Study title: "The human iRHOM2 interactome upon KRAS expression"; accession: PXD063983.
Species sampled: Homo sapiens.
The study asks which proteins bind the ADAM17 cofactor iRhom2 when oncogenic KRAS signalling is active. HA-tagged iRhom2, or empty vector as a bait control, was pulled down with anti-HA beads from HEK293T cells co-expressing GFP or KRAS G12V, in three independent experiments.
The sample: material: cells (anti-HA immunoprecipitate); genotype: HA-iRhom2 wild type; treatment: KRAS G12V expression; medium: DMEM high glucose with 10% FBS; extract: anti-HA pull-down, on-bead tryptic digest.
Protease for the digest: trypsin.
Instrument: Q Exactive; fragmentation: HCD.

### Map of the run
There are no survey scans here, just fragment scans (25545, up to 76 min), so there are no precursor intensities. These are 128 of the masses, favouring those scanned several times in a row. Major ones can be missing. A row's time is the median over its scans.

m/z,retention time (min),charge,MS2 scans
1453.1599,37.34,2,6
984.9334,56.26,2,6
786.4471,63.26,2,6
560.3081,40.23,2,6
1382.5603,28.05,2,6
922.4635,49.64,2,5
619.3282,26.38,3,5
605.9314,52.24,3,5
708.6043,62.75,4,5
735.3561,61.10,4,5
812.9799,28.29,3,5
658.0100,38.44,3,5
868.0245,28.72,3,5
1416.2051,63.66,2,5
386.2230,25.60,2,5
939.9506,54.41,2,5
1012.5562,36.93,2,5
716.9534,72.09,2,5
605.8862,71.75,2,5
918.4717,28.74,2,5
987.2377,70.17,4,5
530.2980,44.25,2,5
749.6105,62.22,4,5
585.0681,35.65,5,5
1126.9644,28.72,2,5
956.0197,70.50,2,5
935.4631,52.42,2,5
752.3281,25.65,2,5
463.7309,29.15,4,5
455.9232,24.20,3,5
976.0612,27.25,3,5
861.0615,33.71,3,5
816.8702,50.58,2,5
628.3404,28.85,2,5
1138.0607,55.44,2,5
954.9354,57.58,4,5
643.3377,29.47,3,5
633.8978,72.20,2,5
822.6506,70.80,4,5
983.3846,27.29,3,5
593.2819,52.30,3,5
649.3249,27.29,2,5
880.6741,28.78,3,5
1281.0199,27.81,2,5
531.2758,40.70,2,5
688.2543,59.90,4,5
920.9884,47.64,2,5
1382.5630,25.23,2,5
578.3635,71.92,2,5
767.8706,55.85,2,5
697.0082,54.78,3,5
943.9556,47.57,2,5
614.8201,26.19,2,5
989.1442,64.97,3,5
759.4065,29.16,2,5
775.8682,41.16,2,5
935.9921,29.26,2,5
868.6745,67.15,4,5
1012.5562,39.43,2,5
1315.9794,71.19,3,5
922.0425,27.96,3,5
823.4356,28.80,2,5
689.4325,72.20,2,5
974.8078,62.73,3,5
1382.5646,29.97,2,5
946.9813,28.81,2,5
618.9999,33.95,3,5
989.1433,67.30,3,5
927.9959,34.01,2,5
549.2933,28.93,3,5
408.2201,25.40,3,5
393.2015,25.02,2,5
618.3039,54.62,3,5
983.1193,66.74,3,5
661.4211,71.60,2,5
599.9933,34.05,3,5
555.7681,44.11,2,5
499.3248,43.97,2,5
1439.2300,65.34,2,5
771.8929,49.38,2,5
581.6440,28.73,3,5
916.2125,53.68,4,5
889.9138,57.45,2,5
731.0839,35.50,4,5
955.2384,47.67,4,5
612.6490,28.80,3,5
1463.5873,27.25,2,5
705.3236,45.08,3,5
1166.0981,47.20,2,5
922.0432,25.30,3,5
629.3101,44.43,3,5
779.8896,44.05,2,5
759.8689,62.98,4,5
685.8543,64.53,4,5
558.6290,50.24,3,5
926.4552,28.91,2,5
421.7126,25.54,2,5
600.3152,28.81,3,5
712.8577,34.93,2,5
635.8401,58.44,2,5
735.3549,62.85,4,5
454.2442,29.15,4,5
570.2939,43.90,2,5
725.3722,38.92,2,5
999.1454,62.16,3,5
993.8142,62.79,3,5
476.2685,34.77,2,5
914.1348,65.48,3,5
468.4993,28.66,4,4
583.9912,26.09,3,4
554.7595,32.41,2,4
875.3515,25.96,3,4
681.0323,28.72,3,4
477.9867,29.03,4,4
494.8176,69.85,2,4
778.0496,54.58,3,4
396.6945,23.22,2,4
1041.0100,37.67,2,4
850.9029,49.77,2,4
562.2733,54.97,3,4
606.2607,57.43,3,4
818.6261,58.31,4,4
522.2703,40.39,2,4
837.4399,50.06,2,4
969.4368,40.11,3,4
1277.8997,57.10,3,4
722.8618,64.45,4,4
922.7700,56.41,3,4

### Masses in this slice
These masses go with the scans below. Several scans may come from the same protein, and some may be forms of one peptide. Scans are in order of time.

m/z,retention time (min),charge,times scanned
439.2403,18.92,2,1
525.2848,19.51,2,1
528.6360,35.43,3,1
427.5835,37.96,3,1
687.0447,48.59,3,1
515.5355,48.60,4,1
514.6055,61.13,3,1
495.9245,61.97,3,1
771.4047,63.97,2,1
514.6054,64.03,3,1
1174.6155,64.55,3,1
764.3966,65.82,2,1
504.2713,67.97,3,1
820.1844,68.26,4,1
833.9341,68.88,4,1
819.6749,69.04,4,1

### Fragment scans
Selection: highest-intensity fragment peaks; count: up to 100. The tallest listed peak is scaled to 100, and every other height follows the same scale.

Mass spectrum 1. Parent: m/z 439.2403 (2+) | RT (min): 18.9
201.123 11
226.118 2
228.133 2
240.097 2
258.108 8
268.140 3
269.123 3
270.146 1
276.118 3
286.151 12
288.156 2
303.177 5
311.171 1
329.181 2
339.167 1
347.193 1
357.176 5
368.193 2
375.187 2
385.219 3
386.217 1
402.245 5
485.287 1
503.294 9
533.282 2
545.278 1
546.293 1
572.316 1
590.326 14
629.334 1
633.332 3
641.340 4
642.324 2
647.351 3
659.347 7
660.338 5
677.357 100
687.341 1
Peaks accounted for: 303.177 -> y2 +QR, 402.245 -> y3 +V, 503.294 -> y4 +T, 590.326 -> y5 +S, 677.357 -> y6 +S, 201.123 -> b2 +SI, 288.156 -> b3 +S, 375.187 -> b4 +S, 286.151 -> y2-NH3, 385.219 -> y3-NH3, 485.287 -> y4-H2O, 572.316 -> y5-H2O, 659.347 -> y6-H2O, 270.146 -> b3-H2O, 357.176 -> b4-H2O, 347.193 -> a4, 228.133 -> int. VQ, 258.108 -> int. SST-H2O, 276.118 -> int. SST, 311.171 -> int. TVQ-H2O, 329.181 -> int. TVQ
Matches:
1. SISSTVQR, probability 0.99

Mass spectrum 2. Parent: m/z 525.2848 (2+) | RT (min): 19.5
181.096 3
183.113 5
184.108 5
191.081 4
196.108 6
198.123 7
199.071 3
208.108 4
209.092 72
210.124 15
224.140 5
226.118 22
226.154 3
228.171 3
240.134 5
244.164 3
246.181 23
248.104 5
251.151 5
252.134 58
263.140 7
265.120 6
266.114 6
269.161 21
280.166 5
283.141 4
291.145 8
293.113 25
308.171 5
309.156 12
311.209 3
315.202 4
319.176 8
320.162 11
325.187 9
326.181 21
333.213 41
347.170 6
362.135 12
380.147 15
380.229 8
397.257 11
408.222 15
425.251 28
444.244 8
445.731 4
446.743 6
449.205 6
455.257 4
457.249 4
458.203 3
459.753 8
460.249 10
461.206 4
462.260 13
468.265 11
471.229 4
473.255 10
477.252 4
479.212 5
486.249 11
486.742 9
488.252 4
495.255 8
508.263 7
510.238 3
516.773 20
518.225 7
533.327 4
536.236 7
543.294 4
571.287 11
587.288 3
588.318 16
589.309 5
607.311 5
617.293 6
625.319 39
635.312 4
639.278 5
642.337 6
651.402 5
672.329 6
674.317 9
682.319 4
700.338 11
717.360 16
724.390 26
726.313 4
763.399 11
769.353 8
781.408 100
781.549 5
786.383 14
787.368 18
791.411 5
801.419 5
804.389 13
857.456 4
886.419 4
Peaks accounted for: 246.181 -> y2 +VK, 333.213 -> y3 +S, 462.260 -> y4 +E, 625.319 -> y5 +Y, 724.390 -> y6 +V, 781.408 -> y7 +G, 455.257 -> y8^2+ +K, 269.161 -> b2 +(+26)-NK, 326.181 -> b3 +G, 425.251 -> b4 +V, 588.318 -> b5 +Y, 717.360 -> b6 +E, 804.389 -> b7 +S, 228.171 -> y2-H2O, 315.202 -> y3-H2O, 444.244 -> y4-H2O, 607.311 -> y5-H2O, 763.399 -> y7-H2O, 446.743 -> y8-NH3^2+, 251.151 -> b2-H2O, 252.134 -> b2-NH3, 308.171 -> b3-H2O, 309.156 -> b3-NH3, 408.222 -> b4-NH3, 571.287 -> b5-NH3, 700.338 -> b6-NH3, 786.383 -> b7-H2O, 787.368 -> b7-NH3, 397.257 -> a4, 516.773 -> prec-NH3^2+, 263.140 -> int. VY, 265.120 -> int. YE-CO, 293.113 -> int. YE, 320.162 -> int. GVY, 362.135 -> int. YES-H2O, 380.147 -> int. YES, 449.205 -> int. GVYE, 479.212 -> int. VYES
Matches:
1. (+26)-NKGVYESVK, probability 0.90

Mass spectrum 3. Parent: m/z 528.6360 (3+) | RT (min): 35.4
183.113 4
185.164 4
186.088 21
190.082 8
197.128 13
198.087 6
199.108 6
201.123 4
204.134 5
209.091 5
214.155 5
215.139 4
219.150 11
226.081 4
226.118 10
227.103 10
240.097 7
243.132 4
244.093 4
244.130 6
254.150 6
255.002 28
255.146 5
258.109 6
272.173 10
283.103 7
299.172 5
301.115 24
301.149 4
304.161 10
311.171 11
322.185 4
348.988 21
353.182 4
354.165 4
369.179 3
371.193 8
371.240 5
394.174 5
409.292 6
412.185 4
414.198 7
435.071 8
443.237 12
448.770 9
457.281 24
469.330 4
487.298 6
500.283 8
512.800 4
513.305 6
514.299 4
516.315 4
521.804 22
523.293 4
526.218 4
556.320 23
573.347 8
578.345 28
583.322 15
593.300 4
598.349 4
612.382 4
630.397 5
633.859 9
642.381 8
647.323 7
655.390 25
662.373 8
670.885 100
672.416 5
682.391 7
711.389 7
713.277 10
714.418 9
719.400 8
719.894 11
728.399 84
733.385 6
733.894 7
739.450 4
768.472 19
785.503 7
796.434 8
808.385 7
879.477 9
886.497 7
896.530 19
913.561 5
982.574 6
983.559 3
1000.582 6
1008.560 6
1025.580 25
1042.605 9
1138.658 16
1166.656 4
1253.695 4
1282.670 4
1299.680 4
Peaks accounted for: 304.161 -> y2 +ER, 573.347 -> y4 +LR, 672.416 -> y5 +V, 785.503 -> y6 +L, 913.561 -> y7 +Q, 457.281 -> y7^2+, 1042.605 -> y8 +E, 521.804 -> y8^2+, 578.345 -> y9^2+ +I, 642.381 -> y10^2+ +Q, 670.885 -> y11^2+ +G, 728.399 -> y12^2+ +D, 244.130 -> b2 +KD, 301.149 -> b3 +G, 443.237 -> y3-NH3, 556.320 -> y4-NH3, 655.390 -> y5-NH3, 768.472 -> y6-NH3, 896.530 -> y7-NH3, 448.770 -> y7-NH3^2+, 1025.580 -> y8-NH3, 512.800 -> y8-H2O^2+, 1138.658 -> y9-NH3, 633.859 -> y10-NH3^2+, 662.373 -> y11-NH3^2+, 719.400 -> y12-H2O^2+, 719.894 -> y12-NH3^2+, 226.118 -> b2-H2O, 227.103 -> b2-NH3, 412.185 -> b4-NH3, 186.088 -> int. GQ, 215.139 -> int. IE-CO, 240.097 -> int. EQ-H2O, 243.132 -> int. IE, 258.109 -> int. EQ, 299.172 -> int. GQI, 301.115 -> int. DGQ, 353.182 -> int. QIE-H2O, 371.193 -> int. QIE, 414.198 -> int. DGQI
Matches:
1. KDGQIEQLVLRER, probability 0.99

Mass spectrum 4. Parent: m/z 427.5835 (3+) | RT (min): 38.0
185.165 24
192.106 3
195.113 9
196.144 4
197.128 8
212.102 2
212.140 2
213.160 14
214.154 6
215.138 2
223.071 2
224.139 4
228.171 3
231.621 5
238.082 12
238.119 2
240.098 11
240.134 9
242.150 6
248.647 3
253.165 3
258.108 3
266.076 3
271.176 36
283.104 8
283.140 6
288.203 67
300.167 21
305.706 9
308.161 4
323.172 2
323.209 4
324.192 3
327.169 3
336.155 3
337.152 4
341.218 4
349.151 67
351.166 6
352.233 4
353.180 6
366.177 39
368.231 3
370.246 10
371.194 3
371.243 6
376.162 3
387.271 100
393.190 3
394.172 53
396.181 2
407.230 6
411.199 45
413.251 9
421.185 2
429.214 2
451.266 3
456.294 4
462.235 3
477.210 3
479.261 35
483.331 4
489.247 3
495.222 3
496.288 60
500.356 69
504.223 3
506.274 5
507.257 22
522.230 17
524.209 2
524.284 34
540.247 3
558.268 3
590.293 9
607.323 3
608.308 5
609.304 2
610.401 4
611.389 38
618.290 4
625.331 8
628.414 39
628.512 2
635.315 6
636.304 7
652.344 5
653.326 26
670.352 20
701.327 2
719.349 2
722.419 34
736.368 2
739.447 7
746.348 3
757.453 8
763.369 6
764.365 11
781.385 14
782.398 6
Peaks accounted for: 288.203 -> y2 +LR, 387.271 -> y3 +V, 500.356 -> y4 +L, 628.414 -> y5 +Q, 757.453 -> y6 +E, 283.140 -> b3 +KD(-h2o)G, 411.199 -> b4 +Q, 524.284 -> b5 +I, 653.326 -> b6 +E, 327.169 -> b6^2+, 781.385 -> b7 +Q, 271.176 -> y2-NH3, 370.246 -> y3-NH3, 483.331 -> y4-NH3, 611.389 -> y5-NH3, 739.447 -> y6-H2O, 393.190 -> b4-H2O, 394.172 -> b4-NH3, 506.274 -> b5-H2O, 507.257 -> b5-NH3, 635.315 -> b6-H2O, 636.304 -> b6-NH3, 763.369 -> b7-H2O, 764.365 -> b7-NH3, 496.288 -> a5, 625.331 -> a6, 185.165 -> int. LV-CO, 213.160 -> int. LV, 214.154 -> int. QI-CO, 240.098 -> int. EQ-H2O, 242.150 -> int. QI, 258.108 -> int. EQ, 283.104 -> int. D(-h2o)GQ, 341.218 -> int. QLV, 353.180 -> int. QIE-H2O, 371.194 -> int. QIE
Matches:
1. KD(-h2o)GQIEQLVLR, probability 0.70

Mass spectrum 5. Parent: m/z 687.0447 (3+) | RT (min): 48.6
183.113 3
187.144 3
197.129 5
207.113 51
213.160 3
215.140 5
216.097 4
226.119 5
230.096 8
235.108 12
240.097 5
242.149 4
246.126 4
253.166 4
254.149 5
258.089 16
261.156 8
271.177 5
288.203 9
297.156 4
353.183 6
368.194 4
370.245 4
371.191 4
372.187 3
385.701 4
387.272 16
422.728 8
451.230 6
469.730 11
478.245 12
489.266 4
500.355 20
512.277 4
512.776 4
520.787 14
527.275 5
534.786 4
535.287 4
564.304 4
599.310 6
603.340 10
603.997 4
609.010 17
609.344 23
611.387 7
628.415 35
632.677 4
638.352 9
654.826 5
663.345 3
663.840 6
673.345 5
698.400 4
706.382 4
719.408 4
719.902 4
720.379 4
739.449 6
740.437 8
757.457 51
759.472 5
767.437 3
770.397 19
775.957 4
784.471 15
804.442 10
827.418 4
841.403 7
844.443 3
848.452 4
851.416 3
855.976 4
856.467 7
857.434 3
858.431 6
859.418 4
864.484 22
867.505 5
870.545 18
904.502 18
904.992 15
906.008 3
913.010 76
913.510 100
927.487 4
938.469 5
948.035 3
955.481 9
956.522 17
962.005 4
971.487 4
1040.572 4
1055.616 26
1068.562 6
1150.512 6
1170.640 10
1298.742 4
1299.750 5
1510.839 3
Peaks accounted for: 288.203 -> y2 +LR, 387.272 -> y3 +V, 500.355 -> y4 +L, 628.415 -> y5 +Q, 757.457 -> y6 +E, 870.545 -> y7 +I, 1055.616 -> y9 +GQ, 1170.640 -> y10 +D, 1298.742 -> y11 +K, 784.471 -> y13^2+ +IR, 864.484 -> y14^2+ +C(cam), 913.010 -> y15^2+ +P, 609.010 -> y15^3+, 956.522 -> y16^2+ +S, 235.108 -> b2 +FS, 271.177 -> y2-NH3, 370.245 -> y3-NH3, 611.387 -> y5-NH3, 739.449 -> y6-H2O, 740.437 -> y6-NH3, 719.408 -> y12-NH3^2+, 775.957 -> y13-NH3^2+, 855.976 -> y14-NH3^2+, 904.502 -> y15-NH3^2+, 372.187 -> b6-H2O^2+, 207.113 -> a2, 213.160 -> int. LV, 230.096 -> int. PC(cam)-CO, 242.149 -> int. QI, 258.089 -> int. PC(cam), 353.183 -> int. QIE-H2O, 371.191 -> int. QIE, 527.275 -> int. PC(cam)IR, 770.397 -> int. PC(cam)IRKD, 609.344 -> y15^3+ isotope, 913.510 -> y15^2+ isotope, 1299.750 -> y11 isotope
Matches:
1. FSPC(cam)IRKDGQIEQLVLR, probability 0.99

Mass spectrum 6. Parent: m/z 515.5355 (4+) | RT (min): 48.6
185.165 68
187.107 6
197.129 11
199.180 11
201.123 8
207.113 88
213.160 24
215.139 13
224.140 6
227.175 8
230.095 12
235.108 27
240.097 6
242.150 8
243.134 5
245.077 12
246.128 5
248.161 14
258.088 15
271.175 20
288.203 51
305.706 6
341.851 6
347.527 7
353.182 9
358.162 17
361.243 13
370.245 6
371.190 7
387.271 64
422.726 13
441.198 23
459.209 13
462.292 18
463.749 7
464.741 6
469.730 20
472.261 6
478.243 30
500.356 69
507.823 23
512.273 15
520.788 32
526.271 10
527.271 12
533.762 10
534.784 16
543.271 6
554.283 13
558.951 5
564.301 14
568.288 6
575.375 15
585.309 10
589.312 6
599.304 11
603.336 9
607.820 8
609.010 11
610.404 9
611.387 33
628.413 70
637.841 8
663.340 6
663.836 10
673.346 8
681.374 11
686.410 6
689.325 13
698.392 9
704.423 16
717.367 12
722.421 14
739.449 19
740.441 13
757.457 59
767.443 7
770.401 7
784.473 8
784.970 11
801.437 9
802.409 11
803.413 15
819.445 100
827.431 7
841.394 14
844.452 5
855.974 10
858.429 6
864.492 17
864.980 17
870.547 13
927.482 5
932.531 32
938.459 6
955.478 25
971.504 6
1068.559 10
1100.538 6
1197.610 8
The same neutral mass as scan 5, at another charge and at about the same time. Shared peaks include that scan's y3, y4, y5, y6, y7, y13^2+, y14^2+ and y15^3+.
Peaks accounted for: 288.203 -> y2 +LR, 387.271 -> y3 +V, 500.356 -> y4 +L, 628.413 -> y5 +Q, 757.457 -> y6 +E, 870.547 -> y7 +I, 784.473 -> y13^2+, 864.492 -> y14^2+ +C(cam), 609.010 -> y15^3+ +P, 235.108 -> b2 +FS, 271.175 -> y2-NH3, 370.245 -> y3-NH3, 611.387 -> y5-NH3, 739.449 -> y6-H2O, 855.974 -> y14-NH3^2+, 207.113 -> a2, 353.182 -> int. QIE-H2O, 371.190 -> int. QIE, 770.401 -> int. PC(cam)IRKD, 784.970 -> y13^2+ isotope
Matches:
1. FSPC(cam)IRKDGQIEQLVLR, probability 0.99
Probably co-isolated: VLDELTLTK, 2+, precursor 516.30. Ions: 213.160 -> b2, 248.161 -> y2, 361.243 -> y3, 462.292 -> y4, 575.375 -> y5, 704.423 -> y6, 819.445 -> y7, 932.531 -> y8

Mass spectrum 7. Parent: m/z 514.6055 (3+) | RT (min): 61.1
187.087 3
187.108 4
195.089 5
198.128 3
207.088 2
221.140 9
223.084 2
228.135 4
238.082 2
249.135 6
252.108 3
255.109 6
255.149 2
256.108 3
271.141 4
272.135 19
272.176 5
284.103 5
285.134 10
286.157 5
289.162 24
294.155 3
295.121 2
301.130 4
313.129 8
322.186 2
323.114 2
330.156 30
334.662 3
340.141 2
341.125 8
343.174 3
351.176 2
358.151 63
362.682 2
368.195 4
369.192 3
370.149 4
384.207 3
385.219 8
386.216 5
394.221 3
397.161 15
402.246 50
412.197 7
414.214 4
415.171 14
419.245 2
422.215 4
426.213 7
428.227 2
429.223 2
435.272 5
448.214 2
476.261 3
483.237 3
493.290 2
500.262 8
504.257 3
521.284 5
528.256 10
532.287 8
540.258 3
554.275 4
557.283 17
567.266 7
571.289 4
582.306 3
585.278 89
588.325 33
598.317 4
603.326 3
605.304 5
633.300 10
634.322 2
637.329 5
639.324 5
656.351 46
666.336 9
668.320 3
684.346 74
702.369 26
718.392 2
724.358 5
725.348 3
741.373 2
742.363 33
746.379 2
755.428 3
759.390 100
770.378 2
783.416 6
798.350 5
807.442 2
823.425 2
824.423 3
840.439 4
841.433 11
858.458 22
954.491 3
Peaks accounted for: 289.162 -> y2 +NR, 402.246 -> y3 +L, 588.325 -> y4 +W, 702.369 -> y5 +N, 759.390 -> y6 +G, 858.458 -> y7 +V, 195.089 -> b1 +(cam)-H, 358.151 -> b2 +Y, 415.171 -> b3 +G, 528.256 -> b4 +L, 585.278 -> b5 +G, 684.346 -> b6 +V, 783.416 -> b7 +V, 840.439 -> b8 +G, 272.135 -> y2-NH3, 385.219 -> y3-NH3, 343.174 -> y5-NH3^2+, 742.363 -> y6-NH3, 841.433 -> y7-NH3, 340.141 -> b2-H2O, 397.161 -> b3-H2O, 567.266 -> b5-H2O, 666.336 -> b6-H2O, 330.156 -> a2, 500.262 -> a4, 557.283 -> a5, 656.351 -> a6, 228.135 -> int. LN, 271.141 -> int. VGN, 301.130 -> int. NW, 414.214 -> int. NWL
Matches:
1. (cam)-HYGLGVVGNWLNR, probability 0.60
2. H(cam)YGLGVVGNWLNR, probability 0.30
Too few site-determining ions to place the modification firmly.

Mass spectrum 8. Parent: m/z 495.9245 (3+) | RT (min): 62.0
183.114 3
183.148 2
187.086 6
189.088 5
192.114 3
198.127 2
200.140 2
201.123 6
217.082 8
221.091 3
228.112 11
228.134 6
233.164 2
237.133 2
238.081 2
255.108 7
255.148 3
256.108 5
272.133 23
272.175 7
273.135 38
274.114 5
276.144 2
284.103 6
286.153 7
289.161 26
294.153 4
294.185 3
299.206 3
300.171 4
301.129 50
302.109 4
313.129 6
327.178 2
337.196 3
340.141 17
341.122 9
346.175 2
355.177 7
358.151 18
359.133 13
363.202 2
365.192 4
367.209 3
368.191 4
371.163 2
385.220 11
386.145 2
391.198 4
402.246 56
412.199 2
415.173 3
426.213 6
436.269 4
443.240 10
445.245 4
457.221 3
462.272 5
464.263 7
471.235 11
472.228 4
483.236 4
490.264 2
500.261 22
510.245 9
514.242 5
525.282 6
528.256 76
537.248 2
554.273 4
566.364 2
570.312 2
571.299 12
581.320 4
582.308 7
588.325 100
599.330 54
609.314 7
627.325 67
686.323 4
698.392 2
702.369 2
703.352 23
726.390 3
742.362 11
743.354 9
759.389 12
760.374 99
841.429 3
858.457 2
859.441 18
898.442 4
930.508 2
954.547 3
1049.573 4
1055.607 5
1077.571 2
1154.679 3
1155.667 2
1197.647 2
Peaks accounted for: 289.161 -> y2 +NR, 402.246 -> y3 +L, 588.325 -> y4 +W, 703.352 -> y5 +N(deam), 760.374 -> y6 +G, 859.441 -> y7 +V, 301.129 -> b2 +HY, 358.151 -> b3 +G, 471.235 -> b4 +L, 528.256 -> b5 +G, 627.325 -> b6 +V, 726.390 -> b7 +V, 898.442 -> b9 +GN(deam), 272.133 -> y2-NH3, 385.220 -> y3-NH3, 570.312 -> y4-H2O, 571.299 -> y4-NH3, 286.153 -> y4-NH3^2+, 686.323 -> y5-NH3, 743.354 -> y6-NH3, 340.141 -> b3-H2O, 510.245 -> b5-H2O, 609.314 -> b6-H2O, 273.135 -> a2, 443.240 -> a4, 500.261 -> a5, 599.330 -> a6, 200.140 -> int. LN-CO, 221.091 -> int. YG, 228.134 -> int. LN, 272.175 -> int. WL-CO, 300.171 -> int. WL, 359.133 -> int. GN(deam)W, 391.198 -> int. YGLG
Matches:
1. HYGLGVVGN(deam)WLNR, probability 0.99

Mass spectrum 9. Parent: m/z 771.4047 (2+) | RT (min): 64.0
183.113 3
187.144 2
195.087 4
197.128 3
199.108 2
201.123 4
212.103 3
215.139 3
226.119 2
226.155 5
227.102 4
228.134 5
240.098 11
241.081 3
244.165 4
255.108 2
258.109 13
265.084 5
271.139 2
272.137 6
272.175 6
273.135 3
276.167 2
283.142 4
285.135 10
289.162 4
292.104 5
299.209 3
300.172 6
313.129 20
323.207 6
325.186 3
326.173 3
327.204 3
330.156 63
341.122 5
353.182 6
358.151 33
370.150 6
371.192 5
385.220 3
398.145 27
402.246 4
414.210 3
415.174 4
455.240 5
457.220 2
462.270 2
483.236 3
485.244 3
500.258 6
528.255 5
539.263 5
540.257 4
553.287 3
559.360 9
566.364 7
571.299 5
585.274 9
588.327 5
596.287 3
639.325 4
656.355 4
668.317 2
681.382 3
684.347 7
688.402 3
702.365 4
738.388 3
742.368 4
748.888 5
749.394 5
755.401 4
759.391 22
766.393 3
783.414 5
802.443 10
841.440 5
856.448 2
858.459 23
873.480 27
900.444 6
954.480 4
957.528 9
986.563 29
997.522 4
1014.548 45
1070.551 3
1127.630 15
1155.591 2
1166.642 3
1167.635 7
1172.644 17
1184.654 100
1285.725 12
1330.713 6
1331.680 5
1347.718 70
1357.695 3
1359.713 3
Against scan 8, the neutral mass is about 56.04 Da heavier. Recurring here: scan 8's y2, y3 and y4. Shifted by that mass: scan 8's b9 to 954.480, y5 to 759.391 (y6 here).
Peaks accounted for: 289.162 -> y2 +NR, 402.246 -> y3 +L, 588.327 -> y4 +W, 702.365 -> y5 +N, 759.391 -> y6 +G, 858.459 -> y7 +V, 957.528 -> y8 +V, 1014.548 -> y9 +G, 1127.630 -> y10 +L, 1184.654 -> y11 +G, 1347.718 -> y12 +Y, 195.087 -> b1 +(cam)-H, 358.151 -> b2 +Y, 415.174 -> b3 +G, 528.255 -> b4 +L, 585.274 -> b5 +G, 684.347 -> b6 +V, 783.414 -> b7 +V, 954.480 -> b9 +GN, 272.137 -> y2-NH3, 385.220 -> y3-NH3, 571.299 -> y4-NH3, 742.368 -> y6-NH3, 841.440 -> y7-NH3, 997.522 -> y9-NH3, 1167.635 -> y11-NH3, 330.156 -> a2, 500.258 -> a4, 656.355 -> a6, 228.134 -> int. LN, 271.139 -> int. VGN, 272.175 -> int. WL-CO, 300.172 -> int. WL, 327.204 -> int. GLGV, 457.220 -> int. VGNW
Matches:
1. (cam)-HYGLGVVGNWLNR, probability 0.55
2. H(cam)YGLGVVGNWLNR, probability 0.35
Too few site-determining ions to place the modification firmly.

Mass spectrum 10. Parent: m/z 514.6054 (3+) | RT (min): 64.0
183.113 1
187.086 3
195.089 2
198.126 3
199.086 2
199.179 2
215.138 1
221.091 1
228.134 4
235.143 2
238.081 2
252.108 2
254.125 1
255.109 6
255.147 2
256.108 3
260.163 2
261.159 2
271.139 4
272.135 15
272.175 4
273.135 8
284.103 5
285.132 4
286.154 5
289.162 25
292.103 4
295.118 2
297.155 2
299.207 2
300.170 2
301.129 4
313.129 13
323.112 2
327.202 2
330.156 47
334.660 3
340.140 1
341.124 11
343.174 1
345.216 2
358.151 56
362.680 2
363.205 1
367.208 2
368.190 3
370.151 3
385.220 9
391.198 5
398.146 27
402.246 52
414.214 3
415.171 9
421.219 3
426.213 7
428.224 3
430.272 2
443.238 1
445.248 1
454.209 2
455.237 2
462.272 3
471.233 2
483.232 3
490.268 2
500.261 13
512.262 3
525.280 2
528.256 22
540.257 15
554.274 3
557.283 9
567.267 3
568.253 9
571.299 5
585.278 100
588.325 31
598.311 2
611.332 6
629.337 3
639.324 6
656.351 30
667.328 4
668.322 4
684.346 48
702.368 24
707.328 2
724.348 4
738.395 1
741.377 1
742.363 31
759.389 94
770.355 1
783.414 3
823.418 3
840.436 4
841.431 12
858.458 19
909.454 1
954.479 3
Relative to scan 8, this peptide measures about 56.04 Da heavier. Recurring here: that scan's y2, y3 and y4. Shifted by that mass: scan 8's b9 to 954.479, y5 to 759.389 (y6 here).
Peaks accounted for: 289.162 -> y2 +NR, 402.246 -> y3 +L, 588.325 -> y4 +W, 702.368 -> y5 +N, 759.389 -> y6 +G, 858.458 -> y7 +V, 195.089 -> b1 +(cam)-H, 358.151 -> b2 +Y, 415.171 -> b3 +G, 528.256 -> b4 +L, 585.278 -> b5 +G, 684.346 -> b6 +V, 783.414 -> b7 +V, 840.436 -> b8 +G, 954.479 -> b9 +N, 272.135 -> y2-NH3, 385.220 -> y3-NH3, 571.299 -> y4-NH3, 286.154 -> y4-NH3^2+, 343.174 -> y5-NH3^2+, 742.363 -> y6-NH3, 841.431 -> y7-NH3, 421.219 -> y7-NH3^2+, 340.140 -> b2-H2O, 199.086 -> b3-H2O^2+, 567.267 -> b5-H2O, 330.156 -> a2, 500.261 -> a4, 557.283 -> a5, 656.351 -> a6, 221.091 -> int. YG, 228.134 -> int. LN, 271.139 -> int. VGN, 272.175 -> int. WL-CO, 273.135 -> int. NW-CO, 300.170 -> int. WL, 301.129 -> int. NW, 327.202 -> int. GLGV, 391.198 -> int. YGLG, 414.214 -> int. NWL, 471.233 -> int. GNWL
Matches:
1. (cam)-HYGLGVVGNWLNR, probability 0.65
2. H(cam)YGLGVVGNWLNR, probability 0.20
Too few site-determining ions to place the modification firmly.

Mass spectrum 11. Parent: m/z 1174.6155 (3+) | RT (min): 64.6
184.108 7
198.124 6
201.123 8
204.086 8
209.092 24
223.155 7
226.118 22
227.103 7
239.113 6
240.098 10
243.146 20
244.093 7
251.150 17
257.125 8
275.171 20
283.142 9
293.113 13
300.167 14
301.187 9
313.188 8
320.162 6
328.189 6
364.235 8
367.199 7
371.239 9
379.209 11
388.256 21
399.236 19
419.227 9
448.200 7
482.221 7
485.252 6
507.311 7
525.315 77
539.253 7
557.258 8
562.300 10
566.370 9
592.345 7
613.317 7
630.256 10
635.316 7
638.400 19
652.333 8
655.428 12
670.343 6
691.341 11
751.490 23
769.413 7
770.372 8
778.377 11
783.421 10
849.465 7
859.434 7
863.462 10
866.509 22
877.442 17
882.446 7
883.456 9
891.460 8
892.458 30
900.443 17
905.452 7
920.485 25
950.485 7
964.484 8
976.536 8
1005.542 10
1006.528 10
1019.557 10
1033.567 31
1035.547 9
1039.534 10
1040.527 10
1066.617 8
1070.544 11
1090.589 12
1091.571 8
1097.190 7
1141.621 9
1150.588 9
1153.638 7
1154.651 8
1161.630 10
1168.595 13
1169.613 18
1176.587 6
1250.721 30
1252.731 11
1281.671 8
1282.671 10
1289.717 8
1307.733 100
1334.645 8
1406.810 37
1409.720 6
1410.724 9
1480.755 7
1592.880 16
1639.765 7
Peaks accounted for: 275.171 -> y3 +GAK, 388.256 -> y4 +L, 525.315 -> y5 +H, 638.400 -> y6 +I, 751.490 -> y7 +L, 866.509 -> y8 +D, 1066.617 -> y10 +SI, 1250.721 -> y12 +PS, 1307.733 -> y13 +G, 1406.810 -> y14 +V, 1592.880 -> y15 +W, 243.146 -> b2 +NK, 300.167 -> b3 +G, 399.236 -> b4 +V, 562.300 -> b5 +Y, 691.341 -> b6 +E, 778.377 -> b7 +S, 877.442 -> b8 +V, 1005.542 -> b9 +K, 1168.595 -> b10 +Y, 1281.671 -> b11 +I, 769.413 -> b13^2+ +QQ, 964.484 -> b16^2+ +ENF, 201.123 -> y2-NH3, 1289.717 -> y13-H2O, 226.118 -> b2-NH3, 283.142 -> b3-NH3, 859.434 -> b8-H2O, 1150.588 -> b10-H2O, 882.446 -> b15-NH3^2+, 371.239 -> a4, 223.155 -> int. IH-CO, 244.093 -> int. EN, 251.150 -> int. IH, 257.125 -> int. QQ, 293.113 -> int. YE, 320.162 -> int. GVY, 364.235 -> int. LIH, 379.209 -> int. HLGA, 448.200 -> int. NFW, 613.317 -> int. PSSIDL, 1282.671 -> b11 isotope
Matches:
1. NKGVYESVKYIQQENFWVGPSSIDLIHLGAK via the M+2 peak, probability 0.90

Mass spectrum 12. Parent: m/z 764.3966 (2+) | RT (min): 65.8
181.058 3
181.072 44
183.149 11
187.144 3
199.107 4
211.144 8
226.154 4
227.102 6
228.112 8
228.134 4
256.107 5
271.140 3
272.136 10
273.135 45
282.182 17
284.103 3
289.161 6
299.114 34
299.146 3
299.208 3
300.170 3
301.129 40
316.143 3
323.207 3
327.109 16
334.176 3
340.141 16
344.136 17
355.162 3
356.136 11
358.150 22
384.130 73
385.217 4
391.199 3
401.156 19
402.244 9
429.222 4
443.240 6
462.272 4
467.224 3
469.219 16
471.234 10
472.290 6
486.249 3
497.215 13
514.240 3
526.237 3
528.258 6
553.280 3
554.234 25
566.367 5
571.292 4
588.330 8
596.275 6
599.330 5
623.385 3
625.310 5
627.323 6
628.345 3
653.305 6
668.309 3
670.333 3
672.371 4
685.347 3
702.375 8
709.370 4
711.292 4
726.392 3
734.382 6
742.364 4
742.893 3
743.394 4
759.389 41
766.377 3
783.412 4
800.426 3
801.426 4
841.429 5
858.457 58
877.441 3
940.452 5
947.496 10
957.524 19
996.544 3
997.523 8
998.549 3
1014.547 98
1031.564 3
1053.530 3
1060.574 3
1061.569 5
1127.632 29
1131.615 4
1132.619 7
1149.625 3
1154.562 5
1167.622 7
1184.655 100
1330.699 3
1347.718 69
Against scan 8, the neutral mass is about 42.03 Da heavier. Shared peaks include that scan's y2, y3 and y4.
Peaks accounted for: 289.161 -> y2 +NR, 402.244 -> y3 +L, 588.330 -> y4 +W, 702.375 -> y5 +N, 759.389 -> y6 +G, 858.457 -> y7 +V, 957.524 -> y8 +V, 1014.547 -> y9 +G, 1127.632 -> y10 +L, 1184.655 -> y11 +G, 1347.718 -> y12 +Y, 181.072 -> b1 +(carb)-H, 344.136 -> b2 +Y, 401.156 -> b3 +G, 514.240 -> b4 +L, 670.333 -> b6 +GV, 272.136 -> y2-NH3, 385.217 -> y3-NH3, 685.347 -> y5-NH3, 742.364 -> y6-NH3, 841.429 -> y7-NH3, 997.523 -> y9-NH3, 1167.622 -> y11-NH3, 1330.699 -> y12-NH3, 316.143 -> a2, 486.249 -> a4, 228.134 -> int. LN, 271.140 -> int. VGN, 273.135 -> int. NW-CO, 300.170 -> int. WL, 301.129 -> int. NW, 334.176 -> int. YGL, 358.150 -> int. GNW, 391.199 -> int. YGLG, 471.234 -> int. GNWL, 528.258 -> int. NWLN
Matches:
1. (carb)-HYGLGVVGNWLNR, probability 0.90

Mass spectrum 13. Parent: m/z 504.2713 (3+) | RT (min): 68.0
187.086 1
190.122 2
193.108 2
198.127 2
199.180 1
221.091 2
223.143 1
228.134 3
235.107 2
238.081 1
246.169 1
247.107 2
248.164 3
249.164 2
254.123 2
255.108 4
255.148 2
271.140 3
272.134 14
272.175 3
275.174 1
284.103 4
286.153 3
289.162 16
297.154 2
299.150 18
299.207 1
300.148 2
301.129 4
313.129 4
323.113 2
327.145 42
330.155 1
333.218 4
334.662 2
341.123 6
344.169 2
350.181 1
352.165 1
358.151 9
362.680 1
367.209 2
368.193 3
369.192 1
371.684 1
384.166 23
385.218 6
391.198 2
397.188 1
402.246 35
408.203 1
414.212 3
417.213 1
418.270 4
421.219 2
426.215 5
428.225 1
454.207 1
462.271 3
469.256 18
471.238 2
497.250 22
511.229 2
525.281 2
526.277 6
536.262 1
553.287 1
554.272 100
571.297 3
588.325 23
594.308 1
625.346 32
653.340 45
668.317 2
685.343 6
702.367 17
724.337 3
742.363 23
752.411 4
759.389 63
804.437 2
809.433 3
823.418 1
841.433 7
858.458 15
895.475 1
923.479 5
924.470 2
Peaks accounted for: 289.162 -> y2 +NR, 402.246 -> y3 +L, 588.325 -> y4 +W, 702.367 -> y5 +N, 759.389 -> y6 +G, 858.458 -> y7 +V, 327.145 -> b2 +(+26)-HY, 384.166 -> b3 +G, 497.250 -> b4 +L, 554.272 -> b5 +G, 653.340 -> b6 +V, 752.411 -> b7 +V, 809.433 -> b8 +G, 923.479 -> b9 +N, 272.134 -> y2-NH3, 385.218 -> y3-NH3, 571.297 -> y4-NH3, 286.153 -> y4-NH3^2+, 685.343 -> y5-NH3, 742.363 -> y6-NH3, 371.684 -> y6-NH3^2+, 841.433 -> y7-NH3, 421.219 -> y7-NH3^2+, 536.262 -> b5-H2O, 299.150 -> a2, 469.256 -> a4, 526.277 -> a5, 625.346 -> a6, 895.475 -> a9, 221.091 -> int. YG, 228.134 -> int. LN, 271.140 -> int. VGN, 301.129 -> int. NW, 358.151 -> int. GNW, 391.198 -> int. YGLG, 414.212 -> int. NWL, 471.238 -> int. GNWL
Matches:
1. (+26)-HYGLGVVGNWLNR, probability 0.40

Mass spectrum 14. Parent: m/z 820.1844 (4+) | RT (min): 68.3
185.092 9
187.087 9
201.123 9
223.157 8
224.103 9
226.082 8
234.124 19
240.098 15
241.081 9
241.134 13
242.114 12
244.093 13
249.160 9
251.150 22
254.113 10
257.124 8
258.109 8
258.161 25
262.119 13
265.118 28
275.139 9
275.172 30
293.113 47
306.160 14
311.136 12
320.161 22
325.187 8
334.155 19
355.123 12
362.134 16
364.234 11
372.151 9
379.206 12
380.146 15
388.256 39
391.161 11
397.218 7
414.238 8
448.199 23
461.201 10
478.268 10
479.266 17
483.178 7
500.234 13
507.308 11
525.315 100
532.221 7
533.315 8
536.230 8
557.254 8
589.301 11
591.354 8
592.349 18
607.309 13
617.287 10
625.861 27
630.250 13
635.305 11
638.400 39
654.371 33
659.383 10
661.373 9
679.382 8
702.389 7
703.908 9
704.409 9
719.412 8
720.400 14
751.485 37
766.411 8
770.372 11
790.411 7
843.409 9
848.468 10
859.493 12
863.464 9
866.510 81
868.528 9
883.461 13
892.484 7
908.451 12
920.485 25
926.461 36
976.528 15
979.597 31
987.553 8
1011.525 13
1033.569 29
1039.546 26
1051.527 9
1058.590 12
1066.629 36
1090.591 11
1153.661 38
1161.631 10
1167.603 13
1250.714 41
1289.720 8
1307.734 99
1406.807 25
Peaks accounted for: 275.172 -> y3 +GAK, 388.256 -> y4 +L, 525.315 -> y5 +H, 638.400 -> y6 +I, 751.485 -> y7 +L, 866.510 -> y8 +D, 979.597 -> y9 +I, 1066.629 -> y10 +S, 1153.661 -> y11 +S, 1250.714 -> y12 +P, 625.861 -> y12^2+, 1307.734 -> y13 +G, 654.371 -> y13^2+, 1406.807 -> y14 +V, 703.908 -> y14^2+, 320.161 -> b3 +GVY, 635.305 -> b6 +ESV, 926.461 -> b8 +KY, 1039.546 -> b9 +I, 1167.603 -> b10 +Q, 843.409 -> b14^2+, 201.123 -> y2-NH3, 1289.720 -> y13-H2O, 908.451 -> b8-H2O, 607.309 -> a6, 185.092 -> int. PS, 223.157 -> int. IH-CO, 224.103 -> int. GPS-H2O, 226.082 -> int. EN-H2O, 234.124 -> int. NF-CO, 240.098 -> int. QE-H2O, 242.114 -> int. GPS, 244.093 -> int. EN, 251.150 -> int. IH, 257.124 -> int. QQ, 258.109 -> int. QE, 262.119 -> int. NF, 265.118 -> int. YE-CO, 293.113 -> int. YE, 306.160 -> int. FW-CO, 334.155 -> int. FW, 362.134 -> int. YES-H2O, 364.234 -> int. LIH, 372.151 -> int. QEN, 380.146 -> int. YES, 391.161 -> int. ENF, 448.199 -> int. NFW, 478.268 -> int. SVKY, 479.266 -> int. DLIH, 500.234 -> int. PSSID, 704.409 -> y14^2+ isotope
Matches:
1. GVYESVKYIQQENFWVGPSSIDLIHLGAK, probability 0.99

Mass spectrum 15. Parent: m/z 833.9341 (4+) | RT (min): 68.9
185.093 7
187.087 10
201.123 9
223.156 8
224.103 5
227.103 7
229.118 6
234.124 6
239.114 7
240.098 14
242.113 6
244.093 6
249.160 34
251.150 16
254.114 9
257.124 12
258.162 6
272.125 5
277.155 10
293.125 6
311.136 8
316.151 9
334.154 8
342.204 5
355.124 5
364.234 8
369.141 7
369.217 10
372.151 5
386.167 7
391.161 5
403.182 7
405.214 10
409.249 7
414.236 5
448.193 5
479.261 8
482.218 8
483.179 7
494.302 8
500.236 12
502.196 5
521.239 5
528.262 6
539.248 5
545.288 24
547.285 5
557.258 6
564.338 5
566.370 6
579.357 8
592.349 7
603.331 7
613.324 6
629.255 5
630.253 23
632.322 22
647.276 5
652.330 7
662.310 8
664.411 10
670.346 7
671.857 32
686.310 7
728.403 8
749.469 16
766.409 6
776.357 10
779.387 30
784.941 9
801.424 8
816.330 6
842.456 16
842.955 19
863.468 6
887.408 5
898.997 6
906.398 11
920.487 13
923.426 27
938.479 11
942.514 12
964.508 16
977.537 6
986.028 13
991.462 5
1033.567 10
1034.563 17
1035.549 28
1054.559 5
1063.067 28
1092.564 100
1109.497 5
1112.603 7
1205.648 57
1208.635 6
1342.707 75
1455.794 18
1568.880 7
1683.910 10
Peaks accounted for: 545.288 -> y4, 632.322 -> y5 +S, 779.387 -> y6 +F, 964.508 -> y7 +K(cam), 1035.549 -> y8 +A, 1092.564 -> y9 +G, 1205.648 -> y10 +L, 603.331 -> y10^2+, 1342.707 -> y11 +H, 671.857 -> y11^2+, 1455.794 -> y12 +I, 728.403 -> y12^2+, 1568.880 -> y13 +L, 784.941 -> y13^2+, 1683.910 -> y14 +D, 842.456 -> y14^2+, 898.997 -> y15^2+ +I, 942.514 -> y16^2+ +S, 986.028 -> y17^2+ +S, 1034.563 -> y18^2+ +P, 1063.067 -> y19^2+ +G, 1112.603 -> y20^2+ +V, 277.155 -> b2 +YI, 405.214 -> b3 +Q, 662.310 -> b5 +QE, 776.357 -> b6 +N, 923.426 -> b7 +F, 1109.497 -> b8 +W, 528.262 -> y4-NH3, 1054.559 -> y19-NH3^2+, 906.398 -> b7-NH3, 249.160 -> a2, 185.093 -> int. PS, 201.123 -> int. SI, 223.156 -> int. IH-CO, 224.103 -> int. GPS-H2O, 229.118 -> int. ID, 242.113 -> int. GPS, 244.093 -> int. EN, 251.150 -> int. IH, 254.114 -> int. PSS-H2O, 257.124 -> int. QQ, 272.125 -> int. PSS, 316.151 -> int. SID, 334.154 -> int. FW, 342.204 -> int. IDL, 364.234 -> int. LIH, 372.151 -> int. QEN, 386.167 -> int. QQE, 391.161 -> int. ENF, 403.182 -> int. SSID, 479.261 -> int. DLIH, 500.236 -> int. PSSID, 613.324 -> int. PSSIDL, 842.955 -> y14^2+ isotope
Matches:
1. YIQQENFWVGPSSIDLIHLGAK(cam)FSPC(cam)IR, probability 0.90

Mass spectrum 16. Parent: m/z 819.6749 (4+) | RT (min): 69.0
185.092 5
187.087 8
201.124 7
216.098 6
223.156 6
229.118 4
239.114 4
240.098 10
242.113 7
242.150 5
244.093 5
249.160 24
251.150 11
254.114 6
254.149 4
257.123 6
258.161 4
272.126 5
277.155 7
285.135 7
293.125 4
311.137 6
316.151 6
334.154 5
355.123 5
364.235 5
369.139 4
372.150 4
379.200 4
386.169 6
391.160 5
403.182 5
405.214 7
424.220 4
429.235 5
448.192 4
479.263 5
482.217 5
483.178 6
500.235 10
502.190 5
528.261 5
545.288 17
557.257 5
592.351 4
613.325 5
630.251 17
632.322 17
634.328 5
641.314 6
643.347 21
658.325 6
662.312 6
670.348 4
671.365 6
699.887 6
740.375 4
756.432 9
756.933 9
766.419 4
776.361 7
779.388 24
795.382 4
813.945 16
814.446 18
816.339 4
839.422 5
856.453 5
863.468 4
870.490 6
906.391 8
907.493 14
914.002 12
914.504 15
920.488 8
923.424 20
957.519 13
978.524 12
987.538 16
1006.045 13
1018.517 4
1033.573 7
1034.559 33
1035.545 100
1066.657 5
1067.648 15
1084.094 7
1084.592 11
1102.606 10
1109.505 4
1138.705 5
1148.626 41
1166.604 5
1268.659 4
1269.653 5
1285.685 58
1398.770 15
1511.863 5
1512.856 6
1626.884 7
Compared with scan 15, this peptide measures about 57.04 Da lighter. Shared peaks include scan 15's b3, b5, b6, b7, b8, y4, y5 and y6. Moved by the same mass, divided by the ion's charge: that scan's y8 to 978.524, y9 to 1035.545, y10 to 1148.626, y11 to 1285.685, y11^2+ to 643.347.
Peaks accounted for: 545.288 -> y4, 632.322 -> y5 +S, 779.388 -> y6 +F, 907.493 -> y7 +K, 978.524 -> y8 +A, 1035.545 -> y9 +G, 1148.626 -> y10 +L, 1285.685 -> y11 +H, 643.347 -> y11^2+, 429.235 -> y11^3+, 1398.770 -> y12 +I, 699.887 -> y12^2+, 1511.863 -> y13 +L, 756.432 -> y13^2+, 1626.884 -> y14 +D, 813.945 -> y14^2+, 870.490 -> y15^2+ +I, 914.002 -> y16^2+ +S, 957.519 -> y17^2+ +S, 1006.045 -> y18^2+ +P, 1034.559 -> y19^2+ +G, 1084.094 -> y20^2+ +V, 277.155 -> b2 +YI, 405.214 -> b3 +Q, 662.312 -> b5 +QE, 776.361 -> b6 +N, 923.424 -> b7 +F, 1109.505 -> b8 +W, 528.261 -> y4-NH3, 1018.517 -> y9-NH3, 1268.659 -> y11-NH3, 906.391 -> b7-NH3, 249.160 -> a2, 185.092 -> int. PS, 201.124 -> int. SI, 216.098 -> int. EN-CO, 223.156 -> int. IH-CO, 229.118 -> int. ID, 242.113 -> int. GPS, 242.150 -> int. IQ, 244.093 -> int. EN, 251.150 -> int. IH, 254.114 -> int. PSS-H2O, 254.149 -> int. VGP, 257.123 -> int. QQ, 272.126 -> int. PSS, 316.151 -> int. SID, 334.154 -> int. FW, 364.235 -> int. LIH, 372.150 -> int. QEN, 386.169 -> int. QQE, 391.160 -> int. ENF, 403.182 -> int. SSID, 479.263 -> int. DLIH, 500.235 -> int. PSSID, 613.325 -> int. PSSIDL, 756.933 -> y13^2+ isotope, 814.446 -> y14^2+ isotope, 914.504 -> y16^2+ isotope, 1084.592 -> y20^2+ isotope, 1269.653 -> y11-NH3 isotope, 1512.856 -> y13 isotope
Matches:
1. YIQQENFWVGPSSIDLIHLGAKFSPC(cam)IR, probability 0.99

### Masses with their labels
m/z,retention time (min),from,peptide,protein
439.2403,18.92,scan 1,SISSTVQR,RHBDF2
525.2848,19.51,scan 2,(+26)-NKGVYESVK,RHBDF2
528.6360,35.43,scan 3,KDGQIEQLVLRER,RHBDF2
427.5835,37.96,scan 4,KD(-h2o)GQIEQLVLR (uncertain),"RHBDF2, if the peptide is right"
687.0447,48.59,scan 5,FSPC(cam)IRKDGQIEQLVLR,RHBDF2
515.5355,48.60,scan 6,FSPC(cam)IRKDGQIEQLVLR,RHBDF2
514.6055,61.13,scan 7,(cam)-HYGLGVVGNWLNR (site uncertain),RHBDF2
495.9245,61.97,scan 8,HYGLGVVGN(deam)WLNR,RHBDF2
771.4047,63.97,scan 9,(cam)-HYGLGVVGNWLNR (site uncertain),RHBDF2
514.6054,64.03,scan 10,(cam)-HYGLGVVGNWLNR (site uncertain),RHBDF2
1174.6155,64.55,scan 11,NKGVYESVKYIQQENFWVGPSSIDLIHLGAK via the M+2 peak,RHBDF2
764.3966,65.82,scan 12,(carb)-HYGLGVVGNWLNR,RHBDF2
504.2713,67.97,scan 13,(+26)-HYGLGVVGNWLNR (only a guess),"RHBDF2, if the peptide is right"
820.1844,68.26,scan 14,GVYESVKYIQQENFWVGPSSIDLIHLGAK,RHBDF2
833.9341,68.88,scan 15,YIQQENFWVGPSSIDLIHLGAK(cam)FSPC(cam)IR,RHBDF2
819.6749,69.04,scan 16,YIQQENFWVGPSSIDLIHLGAKFSPC(cam)IR,RHBDF2

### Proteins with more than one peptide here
- Scans 1, 2, 3, 5, 6, 7, 8, 9, 10, 11, 12, 14, 15 and 16: 8 peptides of Inactive rhomboid protein 2 (RHBDF2, Q6PJF5). These scans cover residues 368-380, 385-392 and 442-491 of its 856 residues. Scans 4 and 13 may belong here too.